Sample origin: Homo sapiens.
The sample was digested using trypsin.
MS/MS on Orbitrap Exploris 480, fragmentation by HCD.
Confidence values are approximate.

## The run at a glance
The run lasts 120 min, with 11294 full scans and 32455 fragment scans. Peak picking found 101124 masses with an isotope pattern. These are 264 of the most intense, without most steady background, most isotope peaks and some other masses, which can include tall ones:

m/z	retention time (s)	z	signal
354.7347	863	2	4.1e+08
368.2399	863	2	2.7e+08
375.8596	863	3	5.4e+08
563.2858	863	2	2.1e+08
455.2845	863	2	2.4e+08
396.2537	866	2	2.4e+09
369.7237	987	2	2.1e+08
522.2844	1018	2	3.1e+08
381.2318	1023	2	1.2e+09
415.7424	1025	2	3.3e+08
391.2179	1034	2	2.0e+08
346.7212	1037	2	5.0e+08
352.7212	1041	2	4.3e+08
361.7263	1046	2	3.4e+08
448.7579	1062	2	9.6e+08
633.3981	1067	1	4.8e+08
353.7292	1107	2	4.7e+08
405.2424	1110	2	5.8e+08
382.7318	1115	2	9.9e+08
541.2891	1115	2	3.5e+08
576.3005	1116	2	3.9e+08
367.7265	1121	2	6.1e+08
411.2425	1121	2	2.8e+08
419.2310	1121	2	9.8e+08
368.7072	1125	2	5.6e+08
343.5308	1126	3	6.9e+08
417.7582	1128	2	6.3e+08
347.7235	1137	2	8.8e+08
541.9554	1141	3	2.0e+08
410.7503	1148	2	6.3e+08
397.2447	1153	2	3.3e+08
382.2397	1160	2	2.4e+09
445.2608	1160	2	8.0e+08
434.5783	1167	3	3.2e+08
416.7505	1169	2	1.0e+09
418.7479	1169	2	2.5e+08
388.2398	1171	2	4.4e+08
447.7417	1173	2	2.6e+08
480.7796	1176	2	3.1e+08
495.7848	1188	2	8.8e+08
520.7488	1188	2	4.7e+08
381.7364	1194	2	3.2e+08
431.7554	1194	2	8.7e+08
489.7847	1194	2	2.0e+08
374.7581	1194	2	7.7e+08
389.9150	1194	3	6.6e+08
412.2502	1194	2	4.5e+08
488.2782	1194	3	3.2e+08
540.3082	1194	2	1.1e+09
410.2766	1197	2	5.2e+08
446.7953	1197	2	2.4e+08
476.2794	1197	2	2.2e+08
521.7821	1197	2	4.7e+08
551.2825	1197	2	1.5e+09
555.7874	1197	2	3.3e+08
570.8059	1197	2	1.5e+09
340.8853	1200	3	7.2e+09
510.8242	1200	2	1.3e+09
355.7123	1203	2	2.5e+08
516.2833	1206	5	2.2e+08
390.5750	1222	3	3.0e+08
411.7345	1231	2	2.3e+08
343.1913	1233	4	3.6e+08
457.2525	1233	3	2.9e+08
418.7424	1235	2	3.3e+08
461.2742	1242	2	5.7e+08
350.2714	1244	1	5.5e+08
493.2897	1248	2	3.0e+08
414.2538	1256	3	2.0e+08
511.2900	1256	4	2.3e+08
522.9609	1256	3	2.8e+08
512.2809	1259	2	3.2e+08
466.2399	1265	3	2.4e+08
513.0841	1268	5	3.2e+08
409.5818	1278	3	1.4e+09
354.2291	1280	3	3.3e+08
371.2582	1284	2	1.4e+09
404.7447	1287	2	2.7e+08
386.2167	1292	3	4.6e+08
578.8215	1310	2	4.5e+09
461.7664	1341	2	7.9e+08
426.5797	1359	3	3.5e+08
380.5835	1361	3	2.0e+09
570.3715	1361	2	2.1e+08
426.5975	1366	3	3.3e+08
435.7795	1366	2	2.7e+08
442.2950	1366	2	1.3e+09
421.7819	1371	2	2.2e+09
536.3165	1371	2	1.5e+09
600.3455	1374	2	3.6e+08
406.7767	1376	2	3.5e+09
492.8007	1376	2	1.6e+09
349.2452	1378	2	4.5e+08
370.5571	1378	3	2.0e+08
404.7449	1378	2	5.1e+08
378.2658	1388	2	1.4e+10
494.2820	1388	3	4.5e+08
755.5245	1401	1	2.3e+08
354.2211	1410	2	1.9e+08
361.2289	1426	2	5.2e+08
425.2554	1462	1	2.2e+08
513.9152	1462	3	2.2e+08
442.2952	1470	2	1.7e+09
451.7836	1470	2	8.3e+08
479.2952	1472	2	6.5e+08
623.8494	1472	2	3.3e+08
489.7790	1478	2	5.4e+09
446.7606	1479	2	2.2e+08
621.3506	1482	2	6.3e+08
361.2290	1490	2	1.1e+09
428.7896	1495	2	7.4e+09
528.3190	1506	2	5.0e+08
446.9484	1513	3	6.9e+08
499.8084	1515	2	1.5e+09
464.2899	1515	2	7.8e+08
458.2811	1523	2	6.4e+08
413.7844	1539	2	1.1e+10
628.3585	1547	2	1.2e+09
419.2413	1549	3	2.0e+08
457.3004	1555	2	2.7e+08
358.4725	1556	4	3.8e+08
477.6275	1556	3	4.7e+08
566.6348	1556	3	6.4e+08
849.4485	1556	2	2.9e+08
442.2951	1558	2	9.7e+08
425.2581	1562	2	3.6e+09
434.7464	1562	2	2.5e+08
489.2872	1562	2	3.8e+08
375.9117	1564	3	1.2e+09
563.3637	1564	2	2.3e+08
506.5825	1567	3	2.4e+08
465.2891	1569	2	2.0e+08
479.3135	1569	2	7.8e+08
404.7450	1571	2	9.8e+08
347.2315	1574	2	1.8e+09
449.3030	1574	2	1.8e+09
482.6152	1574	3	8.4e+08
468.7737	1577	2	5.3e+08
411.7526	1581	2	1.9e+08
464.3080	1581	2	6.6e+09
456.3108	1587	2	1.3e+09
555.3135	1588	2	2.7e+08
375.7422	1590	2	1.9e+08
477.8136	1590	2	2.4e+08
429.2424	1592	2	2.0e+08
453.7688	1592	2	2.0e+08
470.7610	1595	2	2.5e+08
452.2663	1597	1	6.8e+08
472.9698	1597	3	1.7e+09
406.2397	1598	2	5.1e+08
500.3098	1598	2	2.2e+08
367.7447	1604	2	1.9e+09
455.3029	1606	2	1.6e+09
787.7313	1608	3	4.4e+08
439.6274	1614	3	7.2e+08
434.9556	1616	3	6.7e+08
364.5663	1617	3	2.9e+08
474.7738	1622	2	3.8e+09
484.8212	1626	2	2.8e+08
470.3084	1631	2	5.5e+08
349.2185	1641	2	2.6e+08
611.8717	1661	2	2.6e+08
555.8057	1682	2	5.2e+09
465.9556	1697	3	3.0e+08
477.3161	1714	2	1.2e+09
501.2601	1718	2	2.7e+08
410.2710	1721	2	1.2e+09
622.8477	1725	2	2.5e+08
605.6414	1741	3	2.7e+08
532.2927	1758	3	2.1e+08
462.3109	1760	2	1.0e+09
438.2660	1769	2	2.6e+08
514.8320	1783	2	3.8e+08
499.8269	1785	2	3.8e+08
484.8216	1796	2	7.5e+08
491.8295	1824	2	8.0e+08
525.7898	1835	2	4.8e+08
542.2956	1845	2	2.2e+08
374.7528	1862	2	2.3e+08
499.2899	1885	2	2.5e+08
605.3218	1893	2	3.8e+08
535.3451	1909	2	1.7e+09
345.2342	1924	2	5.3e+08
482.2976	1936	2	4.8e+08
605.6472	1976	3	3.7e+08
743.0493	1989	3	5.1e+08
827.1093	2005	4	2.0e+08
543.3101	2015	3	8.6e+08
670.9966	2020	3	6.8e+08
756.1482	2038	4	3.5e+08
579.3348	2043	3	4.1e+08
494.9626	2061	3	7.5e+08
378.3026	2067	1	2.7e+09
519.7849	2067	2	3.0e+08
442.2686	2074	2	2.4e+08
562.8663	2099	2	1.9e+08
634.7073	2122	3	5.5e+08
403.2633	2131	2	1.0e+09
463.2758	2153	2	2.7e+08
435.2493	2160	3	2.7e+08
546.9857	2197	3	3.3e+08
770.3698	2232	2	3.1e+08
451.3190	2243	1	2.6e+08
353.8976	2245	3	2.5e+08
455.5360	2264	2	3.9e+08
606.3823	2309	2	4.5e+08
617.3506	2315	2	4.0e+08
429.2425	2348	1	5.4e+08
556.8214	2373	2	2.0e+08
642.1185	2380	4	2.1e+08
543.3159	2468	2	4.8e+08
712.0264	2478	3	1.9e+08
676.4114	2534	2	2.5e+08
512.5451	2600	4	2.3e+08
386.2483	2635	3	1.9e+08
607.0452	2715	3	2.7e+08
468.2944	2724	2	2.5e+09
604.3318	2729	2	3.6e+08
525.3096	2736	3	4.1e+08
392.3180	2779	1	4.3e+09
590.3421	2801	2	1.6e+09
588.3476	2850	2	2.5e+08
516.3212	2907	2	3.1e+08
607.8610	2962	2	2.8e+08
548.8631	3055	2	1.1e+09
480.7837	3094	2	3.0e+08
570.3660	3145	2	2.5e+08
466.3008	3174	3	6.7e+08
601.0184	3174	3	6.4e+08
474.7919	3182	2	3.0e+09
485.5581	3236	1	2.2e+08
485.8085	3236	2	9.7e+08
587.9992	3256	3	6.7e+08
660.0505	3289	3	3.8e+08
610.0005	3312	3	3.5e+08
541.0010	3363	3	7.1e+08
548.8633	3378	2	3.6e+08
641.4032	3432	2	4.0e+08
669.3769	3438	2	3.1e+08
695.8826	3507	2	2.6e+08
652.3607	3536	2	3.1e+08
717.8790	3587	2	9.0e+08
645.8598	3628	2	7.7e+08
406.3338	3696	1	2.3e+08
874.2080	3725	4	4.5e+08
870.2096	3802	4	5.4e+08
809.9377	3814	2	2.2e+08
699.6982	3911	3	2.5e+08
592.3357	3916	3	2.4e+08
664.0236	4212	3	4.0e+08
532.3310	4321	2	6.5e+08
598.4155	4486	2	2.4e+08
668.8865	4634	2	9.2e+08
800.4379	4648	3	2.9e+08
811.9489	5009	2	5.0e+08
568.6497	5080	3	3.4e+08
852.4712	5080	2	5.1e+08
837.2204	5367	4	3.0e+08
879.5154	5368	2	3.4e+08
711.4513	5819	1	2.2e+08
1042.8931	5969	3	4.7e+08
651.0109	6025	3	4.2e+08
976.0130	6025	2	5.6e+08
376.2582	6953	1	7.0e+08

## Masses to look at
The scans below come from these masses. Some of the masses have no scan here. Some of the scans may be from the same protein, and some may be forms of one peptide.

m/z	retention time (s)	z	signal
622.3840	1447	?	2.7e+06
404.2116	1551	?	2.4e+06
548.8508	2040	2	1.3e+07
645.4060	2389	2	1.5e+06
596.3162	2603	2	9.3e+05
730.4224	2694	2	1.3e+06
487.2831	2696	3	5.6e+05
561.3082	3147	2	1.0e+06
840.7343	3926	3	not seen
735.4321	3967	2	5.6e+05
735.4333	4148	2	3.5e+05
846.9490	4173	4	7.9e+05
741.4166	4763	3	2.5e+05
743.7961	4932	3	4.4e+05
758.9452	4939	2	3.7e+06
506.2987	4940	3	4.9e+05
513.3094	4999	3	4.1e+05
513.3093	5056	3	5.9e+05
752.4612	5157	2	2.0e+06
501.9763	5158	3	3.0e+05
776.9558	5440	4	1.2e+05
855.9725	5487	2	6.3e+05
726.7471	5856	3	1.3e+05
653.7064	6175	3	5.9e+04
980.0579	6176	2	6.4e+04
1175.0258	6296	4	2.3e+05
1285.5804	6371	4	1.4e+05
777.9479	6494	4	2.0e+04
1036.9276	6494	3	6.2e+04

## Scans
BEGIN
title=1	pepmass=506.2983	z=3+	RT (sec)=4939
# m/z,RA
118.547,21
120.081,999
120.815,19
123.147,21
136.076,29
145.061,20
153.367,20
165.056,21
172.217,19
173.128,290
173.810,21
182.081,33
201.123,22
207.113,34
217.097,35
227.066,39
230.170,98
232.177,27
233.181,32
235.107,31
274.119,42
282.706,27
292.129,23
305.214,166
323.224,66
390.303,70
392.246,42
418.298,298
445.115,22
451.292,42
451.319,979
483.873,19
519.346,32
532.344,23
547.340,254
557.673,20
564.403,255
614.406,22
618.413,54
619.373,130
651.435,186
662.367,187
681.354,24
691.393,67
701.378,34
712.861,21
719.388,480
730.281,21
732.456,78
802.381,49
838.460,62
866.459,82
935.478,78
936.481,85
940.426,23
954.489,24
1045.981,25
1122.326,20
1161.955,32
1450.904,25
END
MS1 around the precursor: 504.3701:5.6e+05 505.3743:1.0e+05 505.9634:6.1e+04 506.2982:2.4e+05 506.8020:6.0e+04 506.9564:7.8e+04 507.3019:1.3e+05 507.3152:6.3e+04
Peak assignments: [(451.319, "y1"), (564.403, "y2"), (282.706, "y2^2"), (651.435, "y3"), (418.298, "b1"), (547.340, "b2"), (662.367, "b3"), (719.388, "b4"), (866.459, "b5"), (701.378, "b4-H2O"), (935.478, "b6-H2O"), (390.303, "a1"), (519.346, "a2"), (691.393, "a4"), (838.460, "a5"), (173.128, "int SL-CO"), (201.123, "int SL"), (207.113, "int FS-CO"), (217.097, "int FS-H2O"), (235.107, "int FS"), (274.119, "int GFS-H2O"), (292.129, "int GFS"), (120.081, "imm F"), (305.214, "intact tag"), (936.481, "b6-H2O isotope")]
Candidate: [+304.2071]-IEDGFSLK[+304.2071] 99%
Protein: Antithrombin-III (SERPINC1, P01008)

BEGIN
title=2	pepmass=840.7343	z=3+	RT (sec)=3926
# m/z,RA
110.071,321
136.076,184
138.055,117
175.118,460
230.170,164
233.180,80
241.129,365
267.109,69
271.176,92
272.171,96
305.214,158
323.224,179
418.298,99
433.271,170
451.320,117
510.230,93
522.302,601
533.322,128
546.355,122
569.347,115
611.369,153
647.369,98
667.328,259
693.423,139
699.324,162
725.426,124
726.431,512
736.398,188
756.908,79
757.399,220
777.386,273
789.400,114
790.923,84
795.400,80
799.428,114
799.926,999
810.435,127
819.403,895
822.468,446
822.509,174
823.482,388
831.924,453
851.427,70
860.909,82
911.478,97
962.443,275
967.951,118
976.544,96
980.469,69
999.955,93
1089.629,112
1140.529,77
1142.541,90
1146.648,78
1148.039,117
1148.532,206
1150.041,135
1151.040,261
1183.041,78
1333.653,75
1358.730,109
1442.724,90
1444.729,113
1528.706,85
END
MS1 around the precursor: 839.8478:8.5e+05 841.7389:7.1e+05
Peak assignments: [(175.118, "y1"), (522.302, "y4"), (736.398, "y6"), (851.427, "y7"), (980.469, "y8"), (699.324, "y11^2"), (418.298, "b1"), (533.322, "b2"), (647.369, "b3"), (810.435, "b4"), (911.478, "b5"), (999.955, "b14^2"), (271.176, "y2-NH3"), (1333.653, "y11-CH4SO"), (667.328, "y11-CH4SO^2"), (819.403, "p-CH4SO^3"), (136.076, "imm Y"), (305.214, "intact tag")]
Candidate: [+304.2071]-IN[+0.9840]NYTPDM[+15.9949]NREDVDYAIR 95%
Protein: Macrophage metalloelastase (MMP12, P39900)

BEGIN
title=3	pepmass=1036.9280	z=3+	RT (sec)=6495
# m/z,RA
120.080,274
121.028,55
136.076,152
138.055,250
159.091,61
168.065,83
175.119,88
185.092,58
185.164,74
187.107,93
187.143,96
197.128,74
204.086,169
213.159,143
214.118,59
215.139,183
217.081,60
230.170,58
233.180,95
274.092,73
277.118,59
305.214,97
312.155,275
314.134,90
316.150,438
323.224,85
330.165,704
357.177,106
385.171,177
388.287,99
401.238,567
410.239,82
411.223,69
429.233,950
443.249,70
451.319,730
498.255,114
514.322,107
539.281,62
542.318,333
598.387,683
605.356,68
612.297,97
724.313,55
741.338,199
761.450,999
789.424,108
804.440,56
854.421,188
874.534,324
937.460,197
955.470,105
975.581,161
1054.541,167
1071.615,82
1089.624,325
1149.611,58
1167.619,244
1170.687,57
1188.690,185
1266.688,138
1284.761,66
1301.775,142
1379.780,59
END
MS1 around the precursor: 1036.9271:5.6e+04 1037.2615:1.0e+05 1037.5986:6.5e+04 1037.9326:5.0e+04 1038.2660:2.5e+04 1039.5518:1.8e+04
Peak assignments: [(451.319, "y1"), (598.387, "y2"), (761.450, "y3"), (874.534, "y4"), (975.581, "y5"), (1089.624, "y6"), (1188.690, "y7"), (1301.775, "y8"), (215.139, "b2"), (330.165, "b3"), (429.233, "b4"), (542.318, "b5"), (1071.615, "y6-H2O"), (1170.687, "y7-H2O"), (1284.761, "y8-NH3"), (197.128, "b2-H2O"), (312.155, "b3-H2O"), (411.223, "b4-H2O"), (187.143, "a2"), (401.238, "a4"), (514.322, "a5"), (185.092, "int PS"), (185.164, "int VI-CO"), (213.159, "int VI"), (214.118, "int VN"), (217.081, "int TD"), (314.134, "int PSE"), (316.150, "int TDV"), (357.177, "int INE"), (385.171, "int PSEA"), (443.249, "int ELTV"), (498.255, "int PSEAI"), (612.297, "int PSEAIN"), (120.080, "imm F"), (136.076, "imm Y"), (305.214, "intact tag")]
Candidate: ITDVIPSEAINELTVLVLVNTIYFK[+304.2071] 99%
Protein: Antithrombin-III (SERPINC1, P01008)

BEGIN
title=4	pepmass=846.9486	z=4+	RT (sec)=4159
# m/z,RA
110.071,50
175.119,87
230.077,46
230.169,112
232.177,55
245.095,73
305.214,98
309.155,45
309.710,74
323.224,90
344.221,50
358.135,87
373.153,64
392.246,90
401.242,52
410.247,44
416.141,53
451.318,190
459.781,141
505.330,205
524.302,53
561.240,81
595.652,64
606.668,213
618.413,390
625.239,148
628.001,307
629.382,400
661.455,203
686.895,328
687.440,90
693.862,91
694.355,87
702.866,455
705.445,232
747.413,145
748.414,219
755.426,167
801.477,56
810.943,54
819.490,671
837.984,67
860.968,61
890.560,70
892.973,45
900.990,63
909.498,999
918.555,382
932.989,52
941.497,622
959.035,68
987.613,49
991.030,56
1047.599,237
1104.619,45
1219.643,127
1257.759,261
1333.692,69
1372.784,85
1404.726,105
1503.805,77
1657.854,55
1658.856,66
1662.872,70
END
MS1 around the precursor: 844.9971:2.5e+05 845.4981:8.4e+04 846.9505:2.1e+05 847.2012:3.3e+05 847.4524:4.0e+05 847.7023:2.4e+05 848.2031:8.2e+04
Peak assignments: [(451.318, "y1"), (661.455, "y3"), (890.560, "y5"), (987.613, "y6"), (1257.759, "y8"), (629.382, "y8^2"), (1372.784, "y9"), (686.895, "y9^2"), (755.426, "y10^2"), (892.973, "y12^2"), (595.652, "y12^3"), (941.497, "y13^2"), (628.001, "y13^3"), (991.030, "y14^2"), (392.246, "b1"), (505.330, "b2"), (618.413, "b3"), (705.445, "b4"), (819.490, "b5"), (918.555, "b6"), (1047.599, "b7"), (1104.619, "b8"), (1219.643, "b9"), (1333.692, "b10"), (1404.726, "b11"), (1503.805, "b12"), (810.943, "y11-NH3^2"), (860.968, "y12-CH4SO^2"), (909.498, "y13-CH4SO^2"), (932.989, "y13-NH3^2"), (959.035, "y14-CH4SO^2"), (687.440, "b4-H2O"), (801.477, "b5-H2O"), (230.077, "int DN"), (245.095, "int PM[+15.9949]"), (358.135, "int GDNA"), (373.153, "int PM[+15.9949]Q"), (416.141, "int EGDN"), (625.239, "int PM[+15.9949]QHN[+0.9840]"), (110.071, "imm H"), (305.214, "intact tag")]
Candidate: [+304.2071]-SLLSNVEGDNAVPM[+15.9949]QHN[+0.9840]NRPTQPLK[+304.2071] 90% or [+304.2071]-SLLSNVEGDNAVP[+15.9949]MQHN[+0.9840]NRPTQPLK[+304.2071] 5%
The fragments leave the site open.
Protein: Carbonic anhydrase 1 (CA1, P00915)

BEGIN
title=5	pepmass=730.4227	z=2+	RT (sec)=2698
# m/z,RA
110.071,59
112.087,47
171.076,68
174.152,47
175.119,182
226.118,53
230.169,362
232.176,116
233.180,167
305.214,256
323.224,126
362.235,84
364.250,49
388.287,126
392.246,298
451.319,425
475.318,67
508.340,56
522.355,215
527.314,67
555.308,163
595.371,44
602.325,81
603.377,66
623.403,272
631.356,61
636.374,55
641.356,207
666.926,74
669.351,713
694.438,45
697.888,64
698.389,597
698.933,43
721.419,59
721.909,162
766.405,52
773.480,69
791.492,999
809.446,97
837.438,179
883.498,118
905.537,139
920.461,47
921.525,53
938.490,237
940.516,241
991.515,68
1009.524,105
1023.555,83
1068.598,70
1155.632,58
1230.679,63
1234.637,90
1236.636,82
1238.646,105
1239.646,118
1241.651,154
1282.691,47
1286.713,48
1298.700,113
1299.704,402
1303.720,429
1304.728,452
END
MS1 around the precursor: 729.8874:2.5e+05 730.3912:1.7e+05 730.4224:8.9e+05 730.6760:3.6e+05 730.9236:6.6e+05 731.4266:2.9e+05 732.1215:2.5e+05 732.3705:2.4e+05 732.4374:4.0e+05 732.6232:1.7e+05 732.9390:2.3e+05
Peak assignments: [(451.319, "y1"), (522.355, "y2"), (623.403, "y3"), (694.438, "y4"), (791.492, "y5"), (905.537, "y6"), (1068.598, "y7"), (392.246, "b1"), (555.308, "b2"), (669.351, "b3"), (766.405, "b4"), (837.438, "b5"), (938.490, "b6"), (1009.524, "b7"), (773.480, "y5-H2O"), (991.515, "b7-H2O"), (364.250, "a1"), (527.314, "a2"), (641.356, "a3"), (809.446, "a5"), (721.419, "p-H2O^2"), (721.909, "p-NH3^2"), (305.214, "intact tag")]
Candidate: [+304.2071]-SYNPATAK[+304.2071] 99%
Protein: Carbonic anhydrase 1 (CA1, P00915)

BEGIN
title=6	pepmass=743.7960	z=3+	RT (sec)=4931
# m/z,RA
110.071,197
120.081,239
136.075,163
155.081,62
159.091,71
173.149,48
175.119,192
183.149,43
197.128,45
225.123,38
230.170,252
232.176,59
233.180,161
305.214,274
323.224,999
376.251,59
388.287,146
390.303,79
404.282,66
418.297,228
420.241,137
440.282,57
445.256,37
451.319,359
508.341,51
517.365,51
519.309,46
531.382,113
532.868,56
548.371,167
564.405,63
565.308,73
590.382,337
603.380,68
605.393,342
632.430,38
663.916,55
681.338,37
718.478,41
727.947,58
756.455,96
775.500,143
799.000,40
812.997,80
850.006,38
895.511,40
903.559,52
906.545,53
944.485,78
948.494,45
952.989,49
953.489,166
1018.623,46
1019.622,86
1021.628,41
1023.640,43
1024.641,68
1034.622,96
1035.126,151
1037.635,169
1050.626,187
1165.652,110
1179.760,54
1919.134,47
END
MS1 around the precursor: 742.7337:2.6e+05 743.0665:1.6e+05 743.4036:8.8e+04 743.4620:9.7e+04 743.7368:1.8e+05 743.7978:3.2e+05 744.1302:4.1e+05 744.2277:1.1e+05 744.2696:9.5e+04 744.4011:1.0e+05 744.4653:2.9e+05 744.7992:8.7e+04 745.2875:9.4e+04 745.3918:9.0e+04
Peak assignments: [(451.319, "y1"), (548.371, "y2"), (605.393, "y3"), (718.478, "y4"), (775.500, "y5"), (903.559, "y6"), (1050.626, "y7"), (1165.652, "y8"), (850.006, "y10^2"), (906.545, "y11^2"), (418.297, "b1"), (531.382, "b2"), (632.430, "b3"), (532.868, "b4^2"), (1179.760, "b5"), (590.382, "b5^2"), (663.916, "b6^2"), (727.947, "b7^2"), (756.455, "b8^2"), (812.997, "b9^2"), (390.303, "a1"), (120.081, "imm F"), (305.214, "intact tag")]
Candidate: [+304.2071]-LITK[+304.2071]N[+0.9840]FQGIGPK[+304.2071] 99%
Protein: Macrophage metalloelastase (MMP12, P39900)

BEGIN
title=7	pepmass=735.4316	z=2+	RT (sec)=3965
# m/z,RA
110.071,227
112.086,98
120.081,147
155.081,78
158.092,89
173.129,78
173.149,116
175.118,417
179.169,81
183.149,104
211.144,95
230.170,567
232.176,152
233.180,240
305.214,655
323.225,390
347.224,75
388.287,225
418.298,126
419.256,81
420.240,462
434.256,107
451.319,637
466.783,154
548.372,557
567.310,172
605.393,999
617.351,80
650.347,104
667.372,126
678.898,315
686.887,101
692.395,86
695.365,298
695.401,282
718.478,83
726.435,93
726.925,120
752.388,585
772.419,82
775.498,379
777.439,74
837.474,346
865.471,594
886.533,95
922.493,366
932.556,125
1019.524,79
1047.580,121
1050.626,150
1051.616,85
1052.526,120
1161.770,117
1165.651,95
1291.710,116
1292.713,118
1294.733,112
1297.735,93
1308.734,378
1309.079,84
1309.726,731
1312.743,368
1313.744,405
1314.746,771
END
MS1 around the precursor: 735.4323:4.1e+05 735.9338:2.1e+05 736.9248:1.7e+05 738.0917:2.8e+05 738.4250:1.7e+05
Compared with scan 6, the neutral mass is about 759.52 Da lighter. Shared peaks include that scan's y1, y2, y3, y4, y5 and y7. Shifted by that mass: that scan's b5 to 420.240 (b1 here).
Peak assignments: [(451.319, "y1"), (548.372, "y2"), (605.393, "y3"), (718.478, "y4"), (775.498, "y5"), (1050.626, "y7"), (420.240, "b1"), (567.310, "b2"), (695.365, "b3"), (752.388, "b4"), (865.471, "b5"), (922.493, "b6"), (886.533, "y6-NH3"), (667.372, "a3"), (837.474, "a5"), (726.925, "p-NH3^2"), (120.081, "imm F"), (305.214, "intact tag")]
Candidate: [+304.2071]-N[+0.9840]FQGIGPK[+304.2071] 99%
Protein: Macrophage metalloelastase (MMP12, P39900)

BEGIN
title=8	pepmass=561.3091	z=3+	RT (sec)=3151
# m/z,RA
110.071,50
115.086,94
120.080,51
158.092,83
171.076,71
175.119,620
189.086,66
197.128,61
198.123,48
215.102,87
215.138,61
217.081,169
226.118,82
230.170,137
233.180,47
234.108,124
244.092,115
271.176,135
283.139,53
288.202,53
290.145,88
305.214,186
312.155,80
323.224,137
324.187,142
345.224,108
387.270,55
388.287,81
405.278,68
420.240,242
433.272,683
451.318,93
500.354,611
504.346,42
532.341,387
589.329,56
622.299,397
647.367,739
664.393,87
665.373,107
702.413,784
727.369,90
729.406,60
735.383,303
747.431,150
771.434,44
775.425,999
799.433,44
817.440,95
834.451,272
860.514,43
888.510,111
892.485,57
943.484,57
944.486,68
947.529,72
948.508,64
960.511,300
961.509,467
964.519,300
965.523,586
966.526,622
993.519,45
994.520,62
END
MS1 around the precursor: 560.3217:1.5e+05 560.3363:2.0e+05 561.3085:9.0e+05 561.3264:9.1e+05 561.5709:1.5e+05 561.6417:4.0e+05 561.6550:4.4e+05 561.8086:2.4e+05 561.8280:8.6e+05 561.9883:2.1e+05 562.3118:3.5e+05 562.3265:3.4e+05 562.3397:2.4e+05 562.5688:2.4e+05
Peak assignments: no ion series assigned
Candidate: unassigned

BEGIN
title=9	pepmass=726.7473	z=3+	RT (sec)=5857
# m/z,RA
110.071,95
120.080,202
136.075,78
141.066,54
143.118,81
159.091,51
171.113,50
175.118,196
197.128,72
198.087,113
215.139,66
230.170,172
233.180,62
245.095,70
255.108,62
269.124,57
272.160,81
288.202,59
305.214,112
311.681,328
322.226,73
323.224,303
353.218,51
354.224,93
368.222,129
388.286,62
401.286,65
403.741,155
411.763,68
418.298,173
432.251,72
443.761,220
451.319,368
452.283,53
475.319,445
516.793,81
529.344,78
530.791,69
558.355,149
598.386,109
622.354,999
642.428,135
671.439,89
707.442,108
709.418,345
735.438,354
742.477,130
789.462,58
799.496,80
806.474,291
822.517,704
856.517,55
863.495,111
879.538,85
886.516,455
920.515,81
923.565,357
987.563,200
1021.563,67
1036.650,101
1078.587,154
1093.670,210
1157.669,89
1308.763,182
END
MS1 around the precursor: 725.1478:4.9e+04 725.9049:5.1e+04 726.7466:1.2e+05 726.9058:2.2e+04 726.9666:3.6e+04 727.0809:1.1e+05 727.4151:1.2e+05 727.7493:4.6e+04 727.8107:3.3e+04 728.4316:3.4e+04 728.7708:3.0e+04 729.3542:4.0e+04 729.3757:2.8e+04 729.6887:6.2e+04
Peak assignments: [(175.118, "y1"), (288.202, "y2"), (401.286, "y3"), (529.344, "y4"), (642.428, "y5"), (789.462, "y6"), (886.516, "y7"), (443.761, "y7^2"), (987.563, "y8"), (1157.669, "y10"), (418.298, "b1"), (475.319, "b2"), (622.354, "b3"), (735.438, "b4"), (806.474, "b5"), (863.495, "b6"), (920.515, "b7"), (1021.563, "b8"), (1078.587, "b9"), (822.517, "y7-CH4SO"), (411.763, "y7-CH4SO^2"), (923.565, "y8-CH4SO"), (1036.650, "y9-CH4SO"), (1093.670, "y10-CH4SO"), (1308.763, "y13-CH4SO"), (558.355, "b3-CH4SO"), (671.439, "b4-CH4SO"), (742.477, "b5-CH4SO"), (799.496, "b6-CH4SO"), (856.517, "b7-CH4SO"), (707.442, "a4"), (143.118, "int GI-CO"), (171.113, "int GI"), (197.128, "int IT-H2O"), (215.139, "int IT"), (245.095, "int PM[+15.9949]"), (272.160, "int TGI"), (305.214, "intact tag")]
Candidate: [+304.2071]-LGM[+15.9949]IAGGTGITPM[+15.9949]LQLIR 99%
Protein: NADH-cytochrome b5 reductase 2 (CYB5R2, Q6BCY4) (or a close relative)

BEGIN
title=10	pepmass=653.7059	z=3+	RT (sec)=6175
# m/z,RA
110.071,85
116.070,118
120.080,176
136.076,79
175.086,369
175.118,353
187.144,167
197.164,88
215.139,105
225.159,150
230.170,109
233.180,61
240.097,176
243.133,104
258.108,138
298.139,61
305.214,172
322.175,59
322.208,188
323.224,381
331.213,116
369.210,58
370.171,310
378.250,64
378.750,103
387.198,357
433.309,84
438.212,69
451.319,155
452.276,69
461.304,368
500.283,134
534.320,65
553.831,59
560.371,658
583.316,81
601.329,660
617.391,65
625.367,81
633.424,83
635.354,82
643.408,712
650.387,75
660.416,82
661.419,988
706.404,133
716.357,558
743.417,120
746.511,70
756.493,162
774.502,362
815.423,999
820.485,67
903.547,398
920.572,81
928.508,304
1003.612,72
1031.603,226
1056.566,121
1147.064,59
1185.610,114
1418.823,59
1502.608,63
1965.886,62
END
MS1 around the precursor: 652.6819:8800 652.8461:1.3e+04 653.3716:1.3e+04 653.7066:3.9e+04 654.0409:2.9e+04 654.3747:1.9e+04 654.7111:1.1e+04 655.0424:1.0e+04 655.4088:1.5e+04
Peak assignments: [(175.118, "y1"), (387.198, "y3"), (500.283, "y4"), (601.329, "y5"), (716.357, "y6"), (815.423, "y7"), (928.508, "y8"), (1056.566, "y9"), (1185.610, "y10"), (461.304, "b2"), (560.371, "b3"), (661.419, "b4"), (774.502, "b5"), (903.547, "b6"), (1031.603, "b7"), (370.171, "y3-NH3"), (583.316, "y5-H2O"), (643.408, "b4-H2O"), (756.493, "b5-H2O"), (433.309, "a2"), (633.424, "a4"), (746.511, "a5"), (1003.612, "a7"), (187.144, "int TI-CO"), (215.139, "int TI"), (240.097, "int EQ-H2O"), (243.133, "int IE"), (258.108, "int EQ"), (305.214, "intact tag")]
Candidate: [+304.2071]-GVVTIEQIVDTLPDR 99%
Protein: Polyunsaturated fatty acid 5-lipoxygenase (ALOX5, P09917)

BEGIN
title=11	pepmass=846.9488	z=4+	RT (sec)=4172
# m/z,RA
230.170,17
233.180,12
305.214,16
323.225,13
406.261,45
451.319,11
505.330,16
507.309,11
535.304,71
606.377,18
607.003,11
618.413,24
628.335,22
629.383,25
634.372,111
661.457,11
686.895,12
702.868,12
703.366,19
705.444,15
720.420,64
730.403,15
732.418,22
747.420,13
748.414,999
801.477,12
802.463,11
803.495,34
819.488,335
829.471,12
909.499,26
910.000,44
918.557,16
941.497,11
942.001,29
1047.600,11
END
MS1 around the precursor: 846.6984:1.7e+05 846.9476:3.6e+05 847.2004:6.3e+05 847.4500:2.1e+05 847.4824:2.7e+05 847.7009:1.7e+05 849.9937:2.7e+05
Peak assignments: [(451.319, "y1"), (661.457, "y3"), (629.383, "y8^2"), (686.895, "y9^2"), (941.497, "y13^2"), (505.330, "b2"), (618.413, "b3"), (705.444, "b4"), (819.488, "b5"), (918.557, "b6"), (1047.600, "b7"), (909.499, "y13-CH4SO^2"), (801.477, "b5-H2O"), (802.463, "b5-NH3"), (305.214, "intact tag"), (910.000, "y13-CH4SO^2 isotope")]
Candidate: [+304.2071]-SLLSNVEGDNAVPM[+15.9949]QHN[+0.9840]NRPTQPLK[+304.2071] 50% or [+304.2071]-SLLSNVEGDNAVP[+15.9949]MQHN[+0.9840]NRPTQPLK[+304.2071] 20% or [+304.2071]-SLLSNVEGDNAVPM[+15.9949]QHNN[+0.9840]RPTQPLK[+304.2071] 10%
The fragments leave the site open.
Protein: Carbonic anhydrase 1 (CA1, P00915), if the peptide is right

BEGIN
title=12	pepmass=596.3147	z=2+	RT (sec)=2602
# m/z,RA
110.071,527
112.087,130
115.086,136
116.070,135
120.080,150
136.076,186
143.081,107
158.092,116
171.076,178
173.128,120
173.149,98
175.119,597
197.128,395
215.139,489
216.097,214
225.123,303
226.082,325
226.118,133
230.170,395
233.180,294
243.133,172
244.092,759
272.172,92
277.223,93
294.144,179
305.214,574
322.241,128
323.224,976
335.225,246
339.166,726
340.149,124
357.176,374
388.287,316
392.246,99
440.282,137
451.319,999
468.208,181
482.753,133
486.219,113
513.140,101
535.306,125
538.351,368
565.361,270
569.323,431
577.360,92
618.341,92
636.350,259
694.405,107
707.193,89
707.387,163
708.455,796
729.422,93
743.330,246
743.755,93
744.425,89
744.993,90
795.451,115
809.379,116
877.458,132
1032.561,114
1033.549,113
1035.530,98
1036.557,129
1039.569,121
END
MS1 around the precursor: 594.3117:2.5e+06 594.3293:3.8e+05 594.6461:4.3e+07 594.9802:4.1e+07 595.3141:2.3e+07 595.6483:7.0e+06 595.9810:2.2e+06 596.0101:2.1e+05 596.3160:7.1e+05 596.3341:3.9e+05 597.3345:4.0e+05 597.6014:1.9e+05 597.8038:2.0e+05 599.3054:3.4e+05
Peak assignments: no ion series assigned
Candidate: no reliable match

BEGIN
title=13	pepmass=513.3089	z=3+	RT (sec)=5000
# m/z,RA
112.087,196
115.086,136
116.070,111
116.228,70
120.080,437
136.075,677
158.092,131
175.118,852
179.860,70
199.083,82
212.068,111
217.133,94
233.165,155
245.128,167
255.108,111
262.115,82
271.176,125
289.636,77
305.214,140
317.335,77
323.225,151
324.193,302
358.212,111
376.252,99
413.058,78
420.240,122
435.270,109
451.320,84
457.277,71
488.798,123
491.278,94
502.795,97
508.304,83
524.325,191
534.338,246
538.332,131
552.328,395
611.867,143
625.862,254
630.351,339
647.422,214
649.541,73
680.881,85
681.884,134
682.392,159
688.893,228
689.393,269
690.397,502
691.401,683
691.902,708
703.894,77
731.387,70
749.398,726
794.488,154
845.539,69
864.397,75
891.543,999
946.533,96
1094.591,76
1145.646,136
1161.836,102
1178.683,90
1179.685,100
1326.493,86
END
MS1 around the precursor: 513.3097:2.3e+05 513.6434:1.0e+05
Peak assignments: [(175.118, "y1"), (435.270, "y3"), (534.338, "y4"), (647.422, "y5"), (794.488, "y6"), (891.543, "y7"), (524.325, "y8^2"), (376.252, "b1"), (491.278, "b2"), (324.193, "b3^2"), (502.795, "b6^2"), (552.328, "b7^2"), (625.862, "b8^2"), (158.092, "y1-NH3"), (271.176, "y2-NH3"), (1145.646, "y9-NH3"), (630.351, "b3-NH3"), (358.212, "int PFL"), (457.277, "int PFLV"), (112.087, "imm R-NH3"), (120.080, "imm F"), (305.214, "intact tag")]
Candidate: [+304.2071]-AN[+0.9840]RPFLVFIR 99%
Protein: Antithrombin-III (SERPINC1, P01008)

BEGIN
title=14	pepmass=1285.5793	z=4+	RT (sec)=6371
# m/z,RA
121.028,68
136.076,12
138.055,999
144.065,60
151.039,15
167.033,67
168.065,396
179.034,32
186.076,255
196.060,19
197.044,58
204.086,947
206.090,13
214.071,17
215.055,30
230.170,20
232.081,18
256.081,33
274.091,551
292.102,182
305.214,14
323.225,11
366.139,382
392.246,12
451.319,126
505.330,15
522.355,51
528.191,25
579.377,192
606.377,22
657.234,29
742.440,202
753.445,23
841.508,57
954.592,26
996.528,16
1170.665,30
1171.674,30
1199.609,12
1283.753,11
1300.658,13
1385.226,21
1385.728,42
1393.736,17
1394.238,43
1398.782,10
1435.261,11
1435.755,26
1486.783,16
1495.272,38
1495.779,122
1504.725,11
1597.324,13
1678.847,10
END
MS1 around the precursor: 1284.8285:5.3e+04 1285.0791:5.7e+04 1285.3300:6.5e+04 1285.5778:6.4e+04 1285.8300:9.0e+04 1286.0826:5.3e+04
Peak assignments: [(451.319, "y1"), (522.355, "y2"), (579.377, "y3"), (742.440, "y4"), (841.508, "y5"), (954.592, "y6"), (1170.665, "y8"), (1283.753, "y9"), (1398.782, "y10"), (392.246, "b1"), (505.330, "b2"), (606.377, "b3"), (753.445, "b4"), (996.528, "b6"), (138.055, "HexNAc fragment oxonium"), (144.065, "HexNAc fragment oxonium"), (168.065, "HexNAc-2H2O oxonium"), (186.076, "HexNAc-H2O oxonium"), (204.086, "HexNAc oxonium"), (366.139, "HexHexNAc oxonium"), (528.191, "Hex2HexNAc oxonium"), (1393.736, "Y0^2"), (1495.272, "Y1^2"), (136.076, "imm Y"), (305.214, "intact tag"), (1171.674, "y8 isotope"), (1394.238, "Y0^2 isotope"), (1495.779, "Y1^2 isotope")]
Candidate: [+304.2071]-SLTFNETYQDISELVYGAK[+304.2071], glycosylated (about 2353 Da of glycan, composition uncertain) 90%
Protein: Antithrombin-III (SERPINC1, P01008)

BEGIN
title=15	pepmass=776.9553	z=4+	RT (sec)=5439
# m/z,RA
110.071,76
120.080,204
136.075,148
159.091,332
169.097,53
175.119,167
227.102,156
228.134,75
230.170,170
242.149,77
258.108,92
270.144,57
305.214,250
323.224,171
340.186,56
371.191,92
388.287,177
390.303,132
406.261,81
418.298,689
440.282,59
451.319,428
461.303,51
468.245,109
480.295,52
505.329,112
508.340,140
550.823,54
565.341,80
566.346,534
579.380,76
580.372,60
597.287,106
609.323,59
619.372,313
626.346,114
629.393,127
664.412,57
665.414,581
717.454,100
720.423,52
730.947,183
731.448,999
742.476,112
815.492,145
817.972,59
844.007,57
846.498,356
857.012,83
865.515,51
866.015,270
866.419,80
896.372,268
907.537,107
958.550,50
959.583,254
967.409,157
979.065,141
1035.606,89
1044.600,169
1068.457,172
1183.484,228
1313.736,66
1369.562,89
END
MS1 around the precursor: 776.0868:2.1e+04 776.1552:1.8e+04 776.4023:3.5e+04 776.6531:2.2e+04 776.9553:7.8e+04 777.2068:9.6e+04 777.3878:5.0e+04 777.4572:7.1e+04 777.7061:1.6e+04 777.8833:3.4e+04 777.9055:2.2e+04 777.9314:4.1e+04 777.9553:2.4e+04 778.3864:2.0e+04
Peak assignments: [(451.319, "y1"), (566.346, "y2"), (665.414, "y3"), (907.537, "y5"), (1035.606, "y6"), (418.298, "b1"), (629.393, "b4"), (742.476, "b5"), (958.550, "b7"), (731.448, "b9^2"), (815.492, "b11^2"), (866.015, "b12^2"), (979.065, "b14^2"), (857.012, "b12-H2O^2"), (390.303, "a1"), (169.097, "int PA"), (227.102, "int PE"), (228.134, "int GGL"), (242.149, "int IQ"), (258.108, "int QE"), (270.144, "int PAT"), (340.186, "int PEI"), (371.191, "int EIQ"), (468.245, "int PEIQ"), (597.287, "int PEIQE"), (609.323, "int PATPEI"), (720.423, "int SEAK[+304.2071]"), (305.214, "intact tag")]
Candidate: [+304.2071]-IPGGLSEAK[+304.2071]PATPEIQEIVDK[+304.2071] 99%
Protein: Cystatin-A (CSTA, P01040)

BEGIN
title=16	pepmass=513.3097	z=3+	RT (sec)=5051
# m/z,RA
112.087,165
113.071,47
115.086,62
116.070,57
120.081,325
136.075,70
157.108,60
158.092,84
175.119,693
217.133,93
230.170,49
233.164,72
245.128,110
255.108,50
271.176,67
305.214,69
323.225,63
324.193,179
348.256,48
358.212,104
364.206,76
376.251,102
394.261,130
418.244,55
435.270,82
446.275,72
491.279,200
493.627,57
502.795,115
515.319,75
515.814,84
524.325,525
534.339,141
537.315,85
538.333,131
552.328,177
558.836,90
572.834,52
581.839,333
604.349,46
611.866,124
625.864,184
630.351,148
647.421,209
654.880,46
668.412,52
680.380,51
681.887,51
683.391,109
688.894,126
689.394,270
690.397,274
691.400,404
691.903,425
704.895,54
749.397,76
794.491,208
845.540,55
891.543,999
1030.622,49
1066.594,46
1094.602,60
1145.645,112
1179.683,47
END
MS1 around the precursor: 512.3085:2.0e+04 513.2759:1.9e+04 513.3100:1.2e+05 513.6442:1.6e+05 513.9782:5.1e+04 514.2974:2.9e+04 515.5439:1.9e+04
The same precursor as scan 13. Recurring here: that scan's b8^2, y1, y3, y4, y5, y6, y7 and y8^2.
Peak assignments: [(175.119, "y1"), (435.270, "y3"), (534.339, "y4"), (647.421, "y5"), (794.491, "y6"), (891.543, "y7"), (446.275, "y7^2"), (524.325, "y8^2"), (581.839, "y9^2"), (376.251, "b1"), (491.279, "b2"), (324.193, "b3^2"), (502.795, "b6^2"), (552.328, "b7^2"), (625.864, "b8^2"), (157.108, "y1-H2O"), (158.092, "y1-NH3"), (271.176, "y2-NH3"), (418.244, "y3-NH3"), (1030.622, "y8-NH3"), (515.814, "y8-NH3^2"), (1145.645, "y9-NH3"), (630.351, "b3-NH3"), (364.206, "b4-NH3^2"), (348.256, "a1"), (217.133, "int PF-CO"), (245.128, "int PF"), (358.212, "int PFL"), (604.349, "int PFLVF"), (112.087, "imm R-NH3"), (120.081, "imm F"), (305.214, "intact tag")]
Candidate: [+304.2071]-AN[+0.9840]RPFLVFIR 99%
Protein: Antithrombin-III (SERPINC1, P01008)

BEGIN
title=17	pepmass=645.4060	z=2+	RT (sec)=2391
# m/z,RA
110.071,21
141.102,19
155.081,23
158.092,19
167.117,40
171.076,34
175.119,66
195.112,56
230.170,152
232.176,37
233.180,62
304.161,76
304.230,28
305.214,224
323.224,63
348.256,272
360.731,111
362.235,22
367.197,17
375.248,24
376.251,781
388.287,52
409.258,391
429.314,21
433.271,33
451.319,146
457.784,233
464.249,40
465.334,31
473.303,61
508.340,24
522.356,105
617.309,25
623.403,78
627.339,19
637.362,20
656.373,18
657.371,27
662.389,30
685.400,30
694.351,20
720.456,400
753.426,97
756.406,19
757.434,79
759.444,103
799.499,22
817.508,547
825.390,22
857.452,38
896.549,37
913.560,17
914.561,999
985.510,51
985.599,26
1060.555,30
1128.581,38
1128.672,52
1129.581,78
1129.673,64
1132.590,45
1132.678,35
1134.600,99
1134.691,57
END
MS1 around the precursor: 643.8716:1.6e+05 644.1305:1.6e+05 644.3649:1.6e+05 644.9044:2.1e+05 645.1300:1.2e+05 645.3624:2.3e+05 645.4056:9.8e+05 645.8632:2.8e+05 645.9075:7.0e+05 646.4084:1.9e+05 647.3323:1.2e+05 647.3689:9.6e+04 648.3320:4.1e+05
Peak assignments: [(451.319, "y1"), (522.356, "y2"), (623.403, "y3"), (720.456, "y4"), (360.731, "y4^2"), (817.508, "y5"), (409.258, "y5^2"), (914.561, "y6"), (457.784, "y6^2"), (376.251, "b1"), (473.303, "b2"), (799.499, "y5-H2O"), (896.549, "y6-H2O"), (348.256, "a1"), (167.117, "int PP-CO"), (195.112, "int PP"), (367.197, "int PPTA"), (464.249, "int PPPTA"), (305.214, "intact tag")]
Candidate: [+304.2071]-APPPTAK[+304.2071] 98%
Protein: Polyunsaturated fatty acid 5-lipoxygenase (ALOX5, P09917)

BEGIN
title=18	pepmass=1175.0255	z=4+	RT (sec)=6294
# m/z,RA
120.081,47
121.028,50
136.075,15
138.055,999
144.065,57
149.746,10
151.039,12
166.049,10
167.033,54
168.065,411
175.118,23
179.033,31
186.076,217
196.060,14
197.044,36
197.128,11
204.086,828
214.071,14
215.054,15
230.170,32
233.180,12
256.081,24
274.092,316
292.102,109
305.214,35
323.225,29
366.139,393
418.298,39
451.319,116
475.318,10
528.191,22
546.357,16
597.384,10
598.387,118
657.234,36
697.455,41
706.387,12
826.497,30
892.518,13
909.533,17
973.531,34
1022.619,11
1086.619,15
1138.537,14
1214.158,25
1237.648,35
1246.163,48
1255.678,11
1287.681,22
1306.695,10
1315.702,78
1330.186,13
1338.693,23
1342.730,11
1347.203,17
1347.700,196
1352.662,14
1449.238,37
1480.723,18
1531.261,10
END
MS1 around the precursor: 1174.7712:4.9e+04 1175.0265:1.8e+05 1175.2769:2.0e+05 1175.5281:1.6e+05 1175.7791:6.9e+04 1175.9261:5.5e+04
Peak assignments: [(451.319, "y1"), (598.387, "y2"), (697.455, "y3"), (826.497, "y4"), (973.531, "y5"), (1086.619, "y6"), (1342.730, "y8"), (418.298, "b1"), (475.318, "b2"), (546.357, "b3"), (706.387, "b4"), (909.533, "y5-CH4SO"), (1022.619, "y6-CH4SO"), (138.055, "HexNAc fragment oxonium"), (144.065, "HexNAc fragment oxonium"), (168.065, "HexNAc-2H2O oxonium"), (186.076, "HexNAc-H2O oxonium"), (204.086, "HexNAc oxonium"), (274.092, "NeuAc-H2O oxonium"), (292.102, "NeuAc oxonium"), (366.139, "HexHexNAc oxonium"), (528.191, "Hex2HexNAc oxonium"), (657.234, "HexHexNAcNeuAc oxonium"), (1246.163, "Y0^2"), (1347.700, "Y1^2"), (1449.238, "Y2^2"), (120.081, "imm F"), (305.214, "intact tag")]
Candidate: [+304.2071]-LGAC[+57.0215]N[+2204.7724]DTLQQLM[+15.9949]EVFK[+304.2071] picked at isotope +1 90%
Protein: Antithrombin-III (SERPINC1, P01008)

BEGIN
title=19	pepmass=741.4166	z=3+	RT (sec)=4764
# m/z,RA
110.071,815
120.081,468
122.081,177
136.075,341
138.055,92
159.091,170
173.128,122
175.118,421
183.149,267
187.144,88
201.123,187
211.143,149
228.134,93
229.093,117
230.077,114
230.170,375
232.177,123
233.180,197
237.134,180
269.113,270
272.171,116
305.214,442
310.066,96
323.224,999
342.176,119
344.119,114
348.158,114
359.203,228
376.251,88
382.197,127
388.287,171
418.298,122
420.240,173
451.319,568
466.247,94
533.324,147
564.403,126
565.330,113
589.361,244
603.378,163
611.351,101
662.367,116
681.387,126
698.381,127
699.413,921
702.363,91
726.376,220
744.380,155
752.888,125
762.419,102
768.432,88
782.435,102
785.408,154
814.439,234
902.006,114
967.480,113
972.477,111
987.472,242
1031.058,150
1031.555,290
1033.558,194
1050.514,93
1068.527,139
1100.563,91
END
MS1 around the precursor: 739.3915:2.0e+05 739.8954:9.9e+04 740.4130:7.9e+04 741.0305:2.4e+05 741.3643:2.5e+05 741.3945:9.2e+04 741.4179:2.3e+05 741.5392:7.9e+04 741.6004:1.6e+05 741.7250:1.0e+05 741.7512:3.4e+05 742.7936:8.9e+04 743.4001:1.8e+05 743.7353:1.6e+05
Peak assignments: [(175.118, "y1"), (359.203, "y3"), (699.413, "y6"), (814.439, "y7"), (902.006, "y12^2"), (420.240, "b1"), (533.324, "b2"), (662.367, "b3"), (762.419, "b7^2"), (342.176, "y3-NH3"), (228.134, "y4-NH3^2"), (159.091, "imm W"), (305.214, "intact tag")]
Candidate: [+304.2071]-DLEK[+304.2071]WQN[+0.9840]NLLPSR 99%
Protein: Small ribosomal subunit protein uS8 (RPS15A, P62244)

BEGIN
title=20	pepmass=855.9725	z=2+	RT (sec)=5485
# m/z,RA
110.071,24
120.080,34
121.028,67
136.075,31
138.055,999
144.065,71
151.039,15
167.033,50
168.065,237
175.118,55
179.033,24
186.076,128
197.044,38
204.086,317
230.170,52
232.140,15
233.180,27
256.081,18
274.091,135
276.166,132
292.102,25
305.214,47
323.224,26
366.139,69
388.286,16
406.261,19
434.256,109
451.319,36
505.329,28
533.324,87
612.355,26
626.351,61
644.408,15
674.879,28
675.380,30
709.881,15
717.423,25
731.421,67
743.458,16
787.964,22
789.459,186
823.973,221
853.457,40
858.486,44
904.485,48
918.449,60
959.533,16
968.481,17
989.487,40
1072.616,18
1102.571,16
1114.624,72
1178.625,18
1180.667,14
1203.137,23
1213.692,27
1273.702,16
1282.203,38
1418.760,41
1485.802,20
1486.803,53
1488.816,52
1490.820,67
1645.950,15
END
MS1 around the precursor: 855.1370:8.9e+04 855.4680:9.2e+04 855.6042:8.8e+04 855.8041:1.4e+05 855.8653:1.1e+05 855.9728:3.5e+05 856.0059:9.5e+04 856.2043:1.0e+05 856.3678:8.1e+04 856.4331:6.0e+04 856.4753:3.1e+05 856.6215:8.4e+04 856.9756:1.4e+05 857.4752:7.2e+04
Peak assignments: [(175.118, "y1"), (232.140, "y2"), (853.457, "y7"), (968.481, "y8"), (1178.625, "y10"), (434.256, "b1"), (533.324, "b2"), (743.458, "b4"), (858.486, "b5"), (959.533, "b6"), (1072.616, "b7"), (789.459, "y7-CH4SO"), (904.485, "y8-CH4SO"), (1114.624, "y10-CH4SO"), (1213.692, "y11-CH4SO"), (406.261, "a1"), (505.329, "a2"), (823.973, "p-CH4SO^2"), (120.080, "imm F"), (305.214, "intact tag")]
Candidate: [+304.2071]-EVPLN[+0.9840]TIIFM[+15.9949]GR 90%
Protein: Antithrombin-III (SERPINC1, P01008)

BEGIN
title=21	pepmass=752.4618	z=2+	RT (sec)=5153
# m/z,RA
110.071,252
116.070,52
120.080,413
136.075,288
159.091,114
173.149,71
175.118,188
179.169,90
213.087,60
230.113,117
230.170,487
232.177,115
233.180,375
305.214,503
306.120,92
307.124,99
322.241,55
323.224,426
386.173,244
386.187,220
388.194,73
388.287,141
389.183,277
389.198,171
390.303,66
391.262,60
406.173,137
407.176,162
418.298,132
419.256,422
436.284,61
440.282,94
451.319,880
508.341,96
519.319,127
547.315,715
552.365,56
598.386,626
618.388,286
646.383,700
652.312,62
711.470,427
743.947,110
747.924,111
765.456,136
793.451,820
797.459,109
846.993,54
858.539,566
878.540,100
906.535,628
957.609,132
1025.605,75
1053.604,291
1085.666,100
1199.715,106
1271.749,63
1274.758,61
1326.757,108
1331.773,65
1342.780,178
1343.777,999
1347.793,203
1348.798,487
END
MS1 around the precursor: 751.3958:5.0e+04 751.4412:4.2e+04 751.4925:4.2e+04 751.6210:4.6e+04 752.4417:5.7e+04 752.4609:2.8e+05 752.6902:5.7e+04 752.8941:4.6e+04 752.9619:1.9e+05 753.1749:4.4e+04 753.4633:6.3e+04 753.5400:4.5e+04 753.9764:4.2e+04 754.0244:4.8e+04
Peak assignments: [(451.319, "y1"), (598.386, "y2"), (711.470, "y3"), (858.539, "y4"), (957.609, "y5"), (1085.666, "y6"), (419.256, "b1"), (547.315, "b2"), (646.383, "b3"), (793.451, "b4"), (906.535, "b5"), (1053.604, "b6"), (391.262, "a1"), (519.319, "a2"), (618.388, "a3"), (765.456, "a4"), (878.540, "a5"), (1025.605, "a6"), (743.947, "p-NH3^2"), (120.080, "imm F"), (305.214, "intact tag")]
Candidate: [+304.2071]-NQVFLFK[+304.2071] 99%
Protein: Macrophage metalloelastase (MMP12, P39900)

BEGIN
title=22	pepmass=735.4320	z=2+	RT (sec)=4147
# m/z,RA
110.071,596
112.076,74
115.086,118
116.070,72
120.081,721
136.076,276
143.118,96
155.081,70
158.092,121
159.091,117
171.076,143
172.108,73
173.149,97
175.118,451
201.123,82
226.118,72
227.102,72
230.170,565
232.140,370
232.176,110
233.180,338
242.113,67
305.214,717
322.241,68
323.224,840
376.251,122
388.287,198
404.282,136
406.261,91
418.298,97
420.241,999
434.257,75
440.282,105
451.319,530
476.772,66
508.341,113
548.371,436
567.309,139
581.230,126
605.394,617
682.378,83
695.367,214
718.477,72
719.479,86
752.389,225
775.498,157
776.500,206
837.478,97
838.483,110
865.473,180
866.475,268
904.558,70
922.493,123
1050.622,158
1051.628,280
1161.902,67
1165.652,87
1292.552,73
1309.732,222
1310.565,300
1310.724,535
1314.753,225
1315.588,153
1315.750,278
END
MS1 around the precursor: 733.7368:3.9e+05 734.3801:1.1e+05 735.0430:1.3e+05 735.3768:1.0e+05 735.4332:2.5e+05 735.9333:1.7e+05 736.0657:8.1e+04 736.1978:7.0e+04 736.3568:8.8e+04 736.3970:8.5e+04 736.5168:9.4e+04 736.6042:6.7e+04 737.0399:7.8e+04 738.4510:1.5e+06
Same precursor as scan 7, but 3 min later. Recurring here: scan 7's b5, b6, y1, y2, y3, y4, y5 and y7.
Peak assignments: [(451.319, "y1"), (548.371, "y2"), (605.394, "y3"), (718.477, "y4"), (775.498, "y5"), (1050.622, "y7"), (420.241, "b1"), (567.309, "b2"), (695.367, "b3"), (752.389, "b4"), (865.473, "b5"), (922.493, "b6"), (837.478, "a5"), (120.081, "imm F"), (305.214, "intact tag")]
Candidate: [+304.2071]-N[+0.9840]FQGIGPK[+304.2071] 99%
Protein: Macrophage metalloelastase (MMP12, P39900)

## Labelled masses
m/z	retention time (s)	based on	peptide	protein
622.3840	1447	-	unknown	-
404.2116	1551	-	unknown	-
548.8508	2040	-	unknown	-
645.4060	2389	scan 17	[+304.2071]-APPPTAK[+304.2071]	ALOX5
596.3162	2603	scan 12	unknown	-
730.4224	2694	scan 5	[+304.2071]-SYNPATAK[+304.2071]	CA1
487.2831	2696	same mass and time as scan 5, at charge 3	[+304.2071]-SYNPATAK[+304.2071]	CA1
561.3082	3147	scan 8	unknown	-
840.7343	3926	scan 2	[+304.2071]-IN[+0.9840]NYTPDM[+15.9949]NREDVDYAIR	MMP12
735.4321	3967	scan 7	[+304.2071]-N[+0.9840]FQGIGPK[+304.2071]	MMP12
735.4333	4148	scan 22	[+304.2071]-N[+0.9840]FQGIGPK[+304.2071]	MMP12
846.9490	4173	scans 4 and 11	[+304.2071]-SLLSNVEGDNAVPM[+15.9949]QHN[+0.9840]NRPTQPLK[+304.2071] (site uncertain)	CA1
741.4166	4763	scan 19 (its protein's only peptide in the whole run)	[+304.2071]-DLEK[+304.2071]WQN[+0.9840]NLLPSR	RPS15A (rests on one peptide)
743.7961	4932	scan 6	[+304.2071]-LITK[+304.2071]N[+0.9840]FQGIGPK[+304.2071]	MMP12
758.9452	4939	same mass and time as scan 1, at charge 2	[+304.2071]-IEDGFSLK[+304.2071]	SERPINC1
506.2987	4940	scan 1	[+304.2071]-IEDGFSLK[+304.2071]	SERPINC1
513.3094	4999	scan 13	[+304.2071]-AN[+0.9840]RPFLVFIR	SERPINC1
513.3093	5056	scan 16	[+304.2071]-AN[+0.9840]RPFLVFIR	SERPINC1
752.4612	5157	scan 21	[+304.2071]-NQVFLFK[+304.2071]	MMP12
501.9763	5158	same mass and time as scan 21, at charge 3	[+304.2071]-NQVFLFK[+304.2071]	MMP12
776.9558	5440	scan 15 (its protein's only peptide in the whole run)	[+304.2071]-IPGGLSEAK[+304.2071]PATPEIQEIVDK[+304.2071]	CSTA (rests on one peptide)
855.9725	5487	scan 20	[+304.2071]-EVPLN[+0.9840]TIIFM[+15.9949]GR	SERPINC1
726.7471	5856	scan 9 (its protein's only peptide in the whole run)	[+304.2071]-LGM[+15.9949]IAGGTGITPM[+15.9949]LQLIR	CYB5R2 (or a close relative) (rests on one peptide)
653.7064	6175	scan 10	[+304.2071]-GVVTIEQIVDTLPDR	ALOX5
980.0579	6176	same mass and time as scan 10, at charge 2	[+304.2071]-GVVTIEQIVDTLPDR	ALOX5
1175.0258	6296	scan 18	[+304.2071]-LGAC[+57.0215]N[+2204.7724]DTLQQLM[+15.9949]EVFK[+304.2071] picked at isotope +1	SERPINC1
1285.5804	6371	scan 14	[+304.2071]-SLTFNETYQDISELVYGAK[+304.2071], glycosylated (about 2353 Da of glycan, composition uncertain)	SERPINC1
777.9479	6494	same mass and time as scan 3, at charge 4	ITDVIPSEAINELTVLVLVNTIYFK[+304.2071]	SERPINC1
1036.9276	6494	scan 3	ITDVIPSEAINELTVLVLVNTIYFK[+304.2071]	SERPINC1

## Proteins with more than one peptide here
- Scans 1, 3, 13, 14, 16, 18 and 20: 6 peptides of Antithrombin-III (SERPINC1, P01008). These scans cover residues 124-139, 183-201, 230-254, 357-364 and 436-457 of its 464 residues.
- Scans 2, 6, 7, 21 and 22: 4 peptides of Macrophage metalloelastase (MMP12, P39900). These scans cover residues 118-135, 342-348 and 417-428 of its 470 residues.
- Scans 4 and 5: 2 peptides of Carbonic anhydrase 1 (CA1, P00915). These scans cover residues 51-58 and 229-253 of its 261 residues. Scan 11 may belong here too.
- Scans 10 and 17: 2 peptides of Polyunsaturated fatty acid 5-lipoxygenase (ALOX5, P09917). These scans cover residues 574-595 of its 674 residues.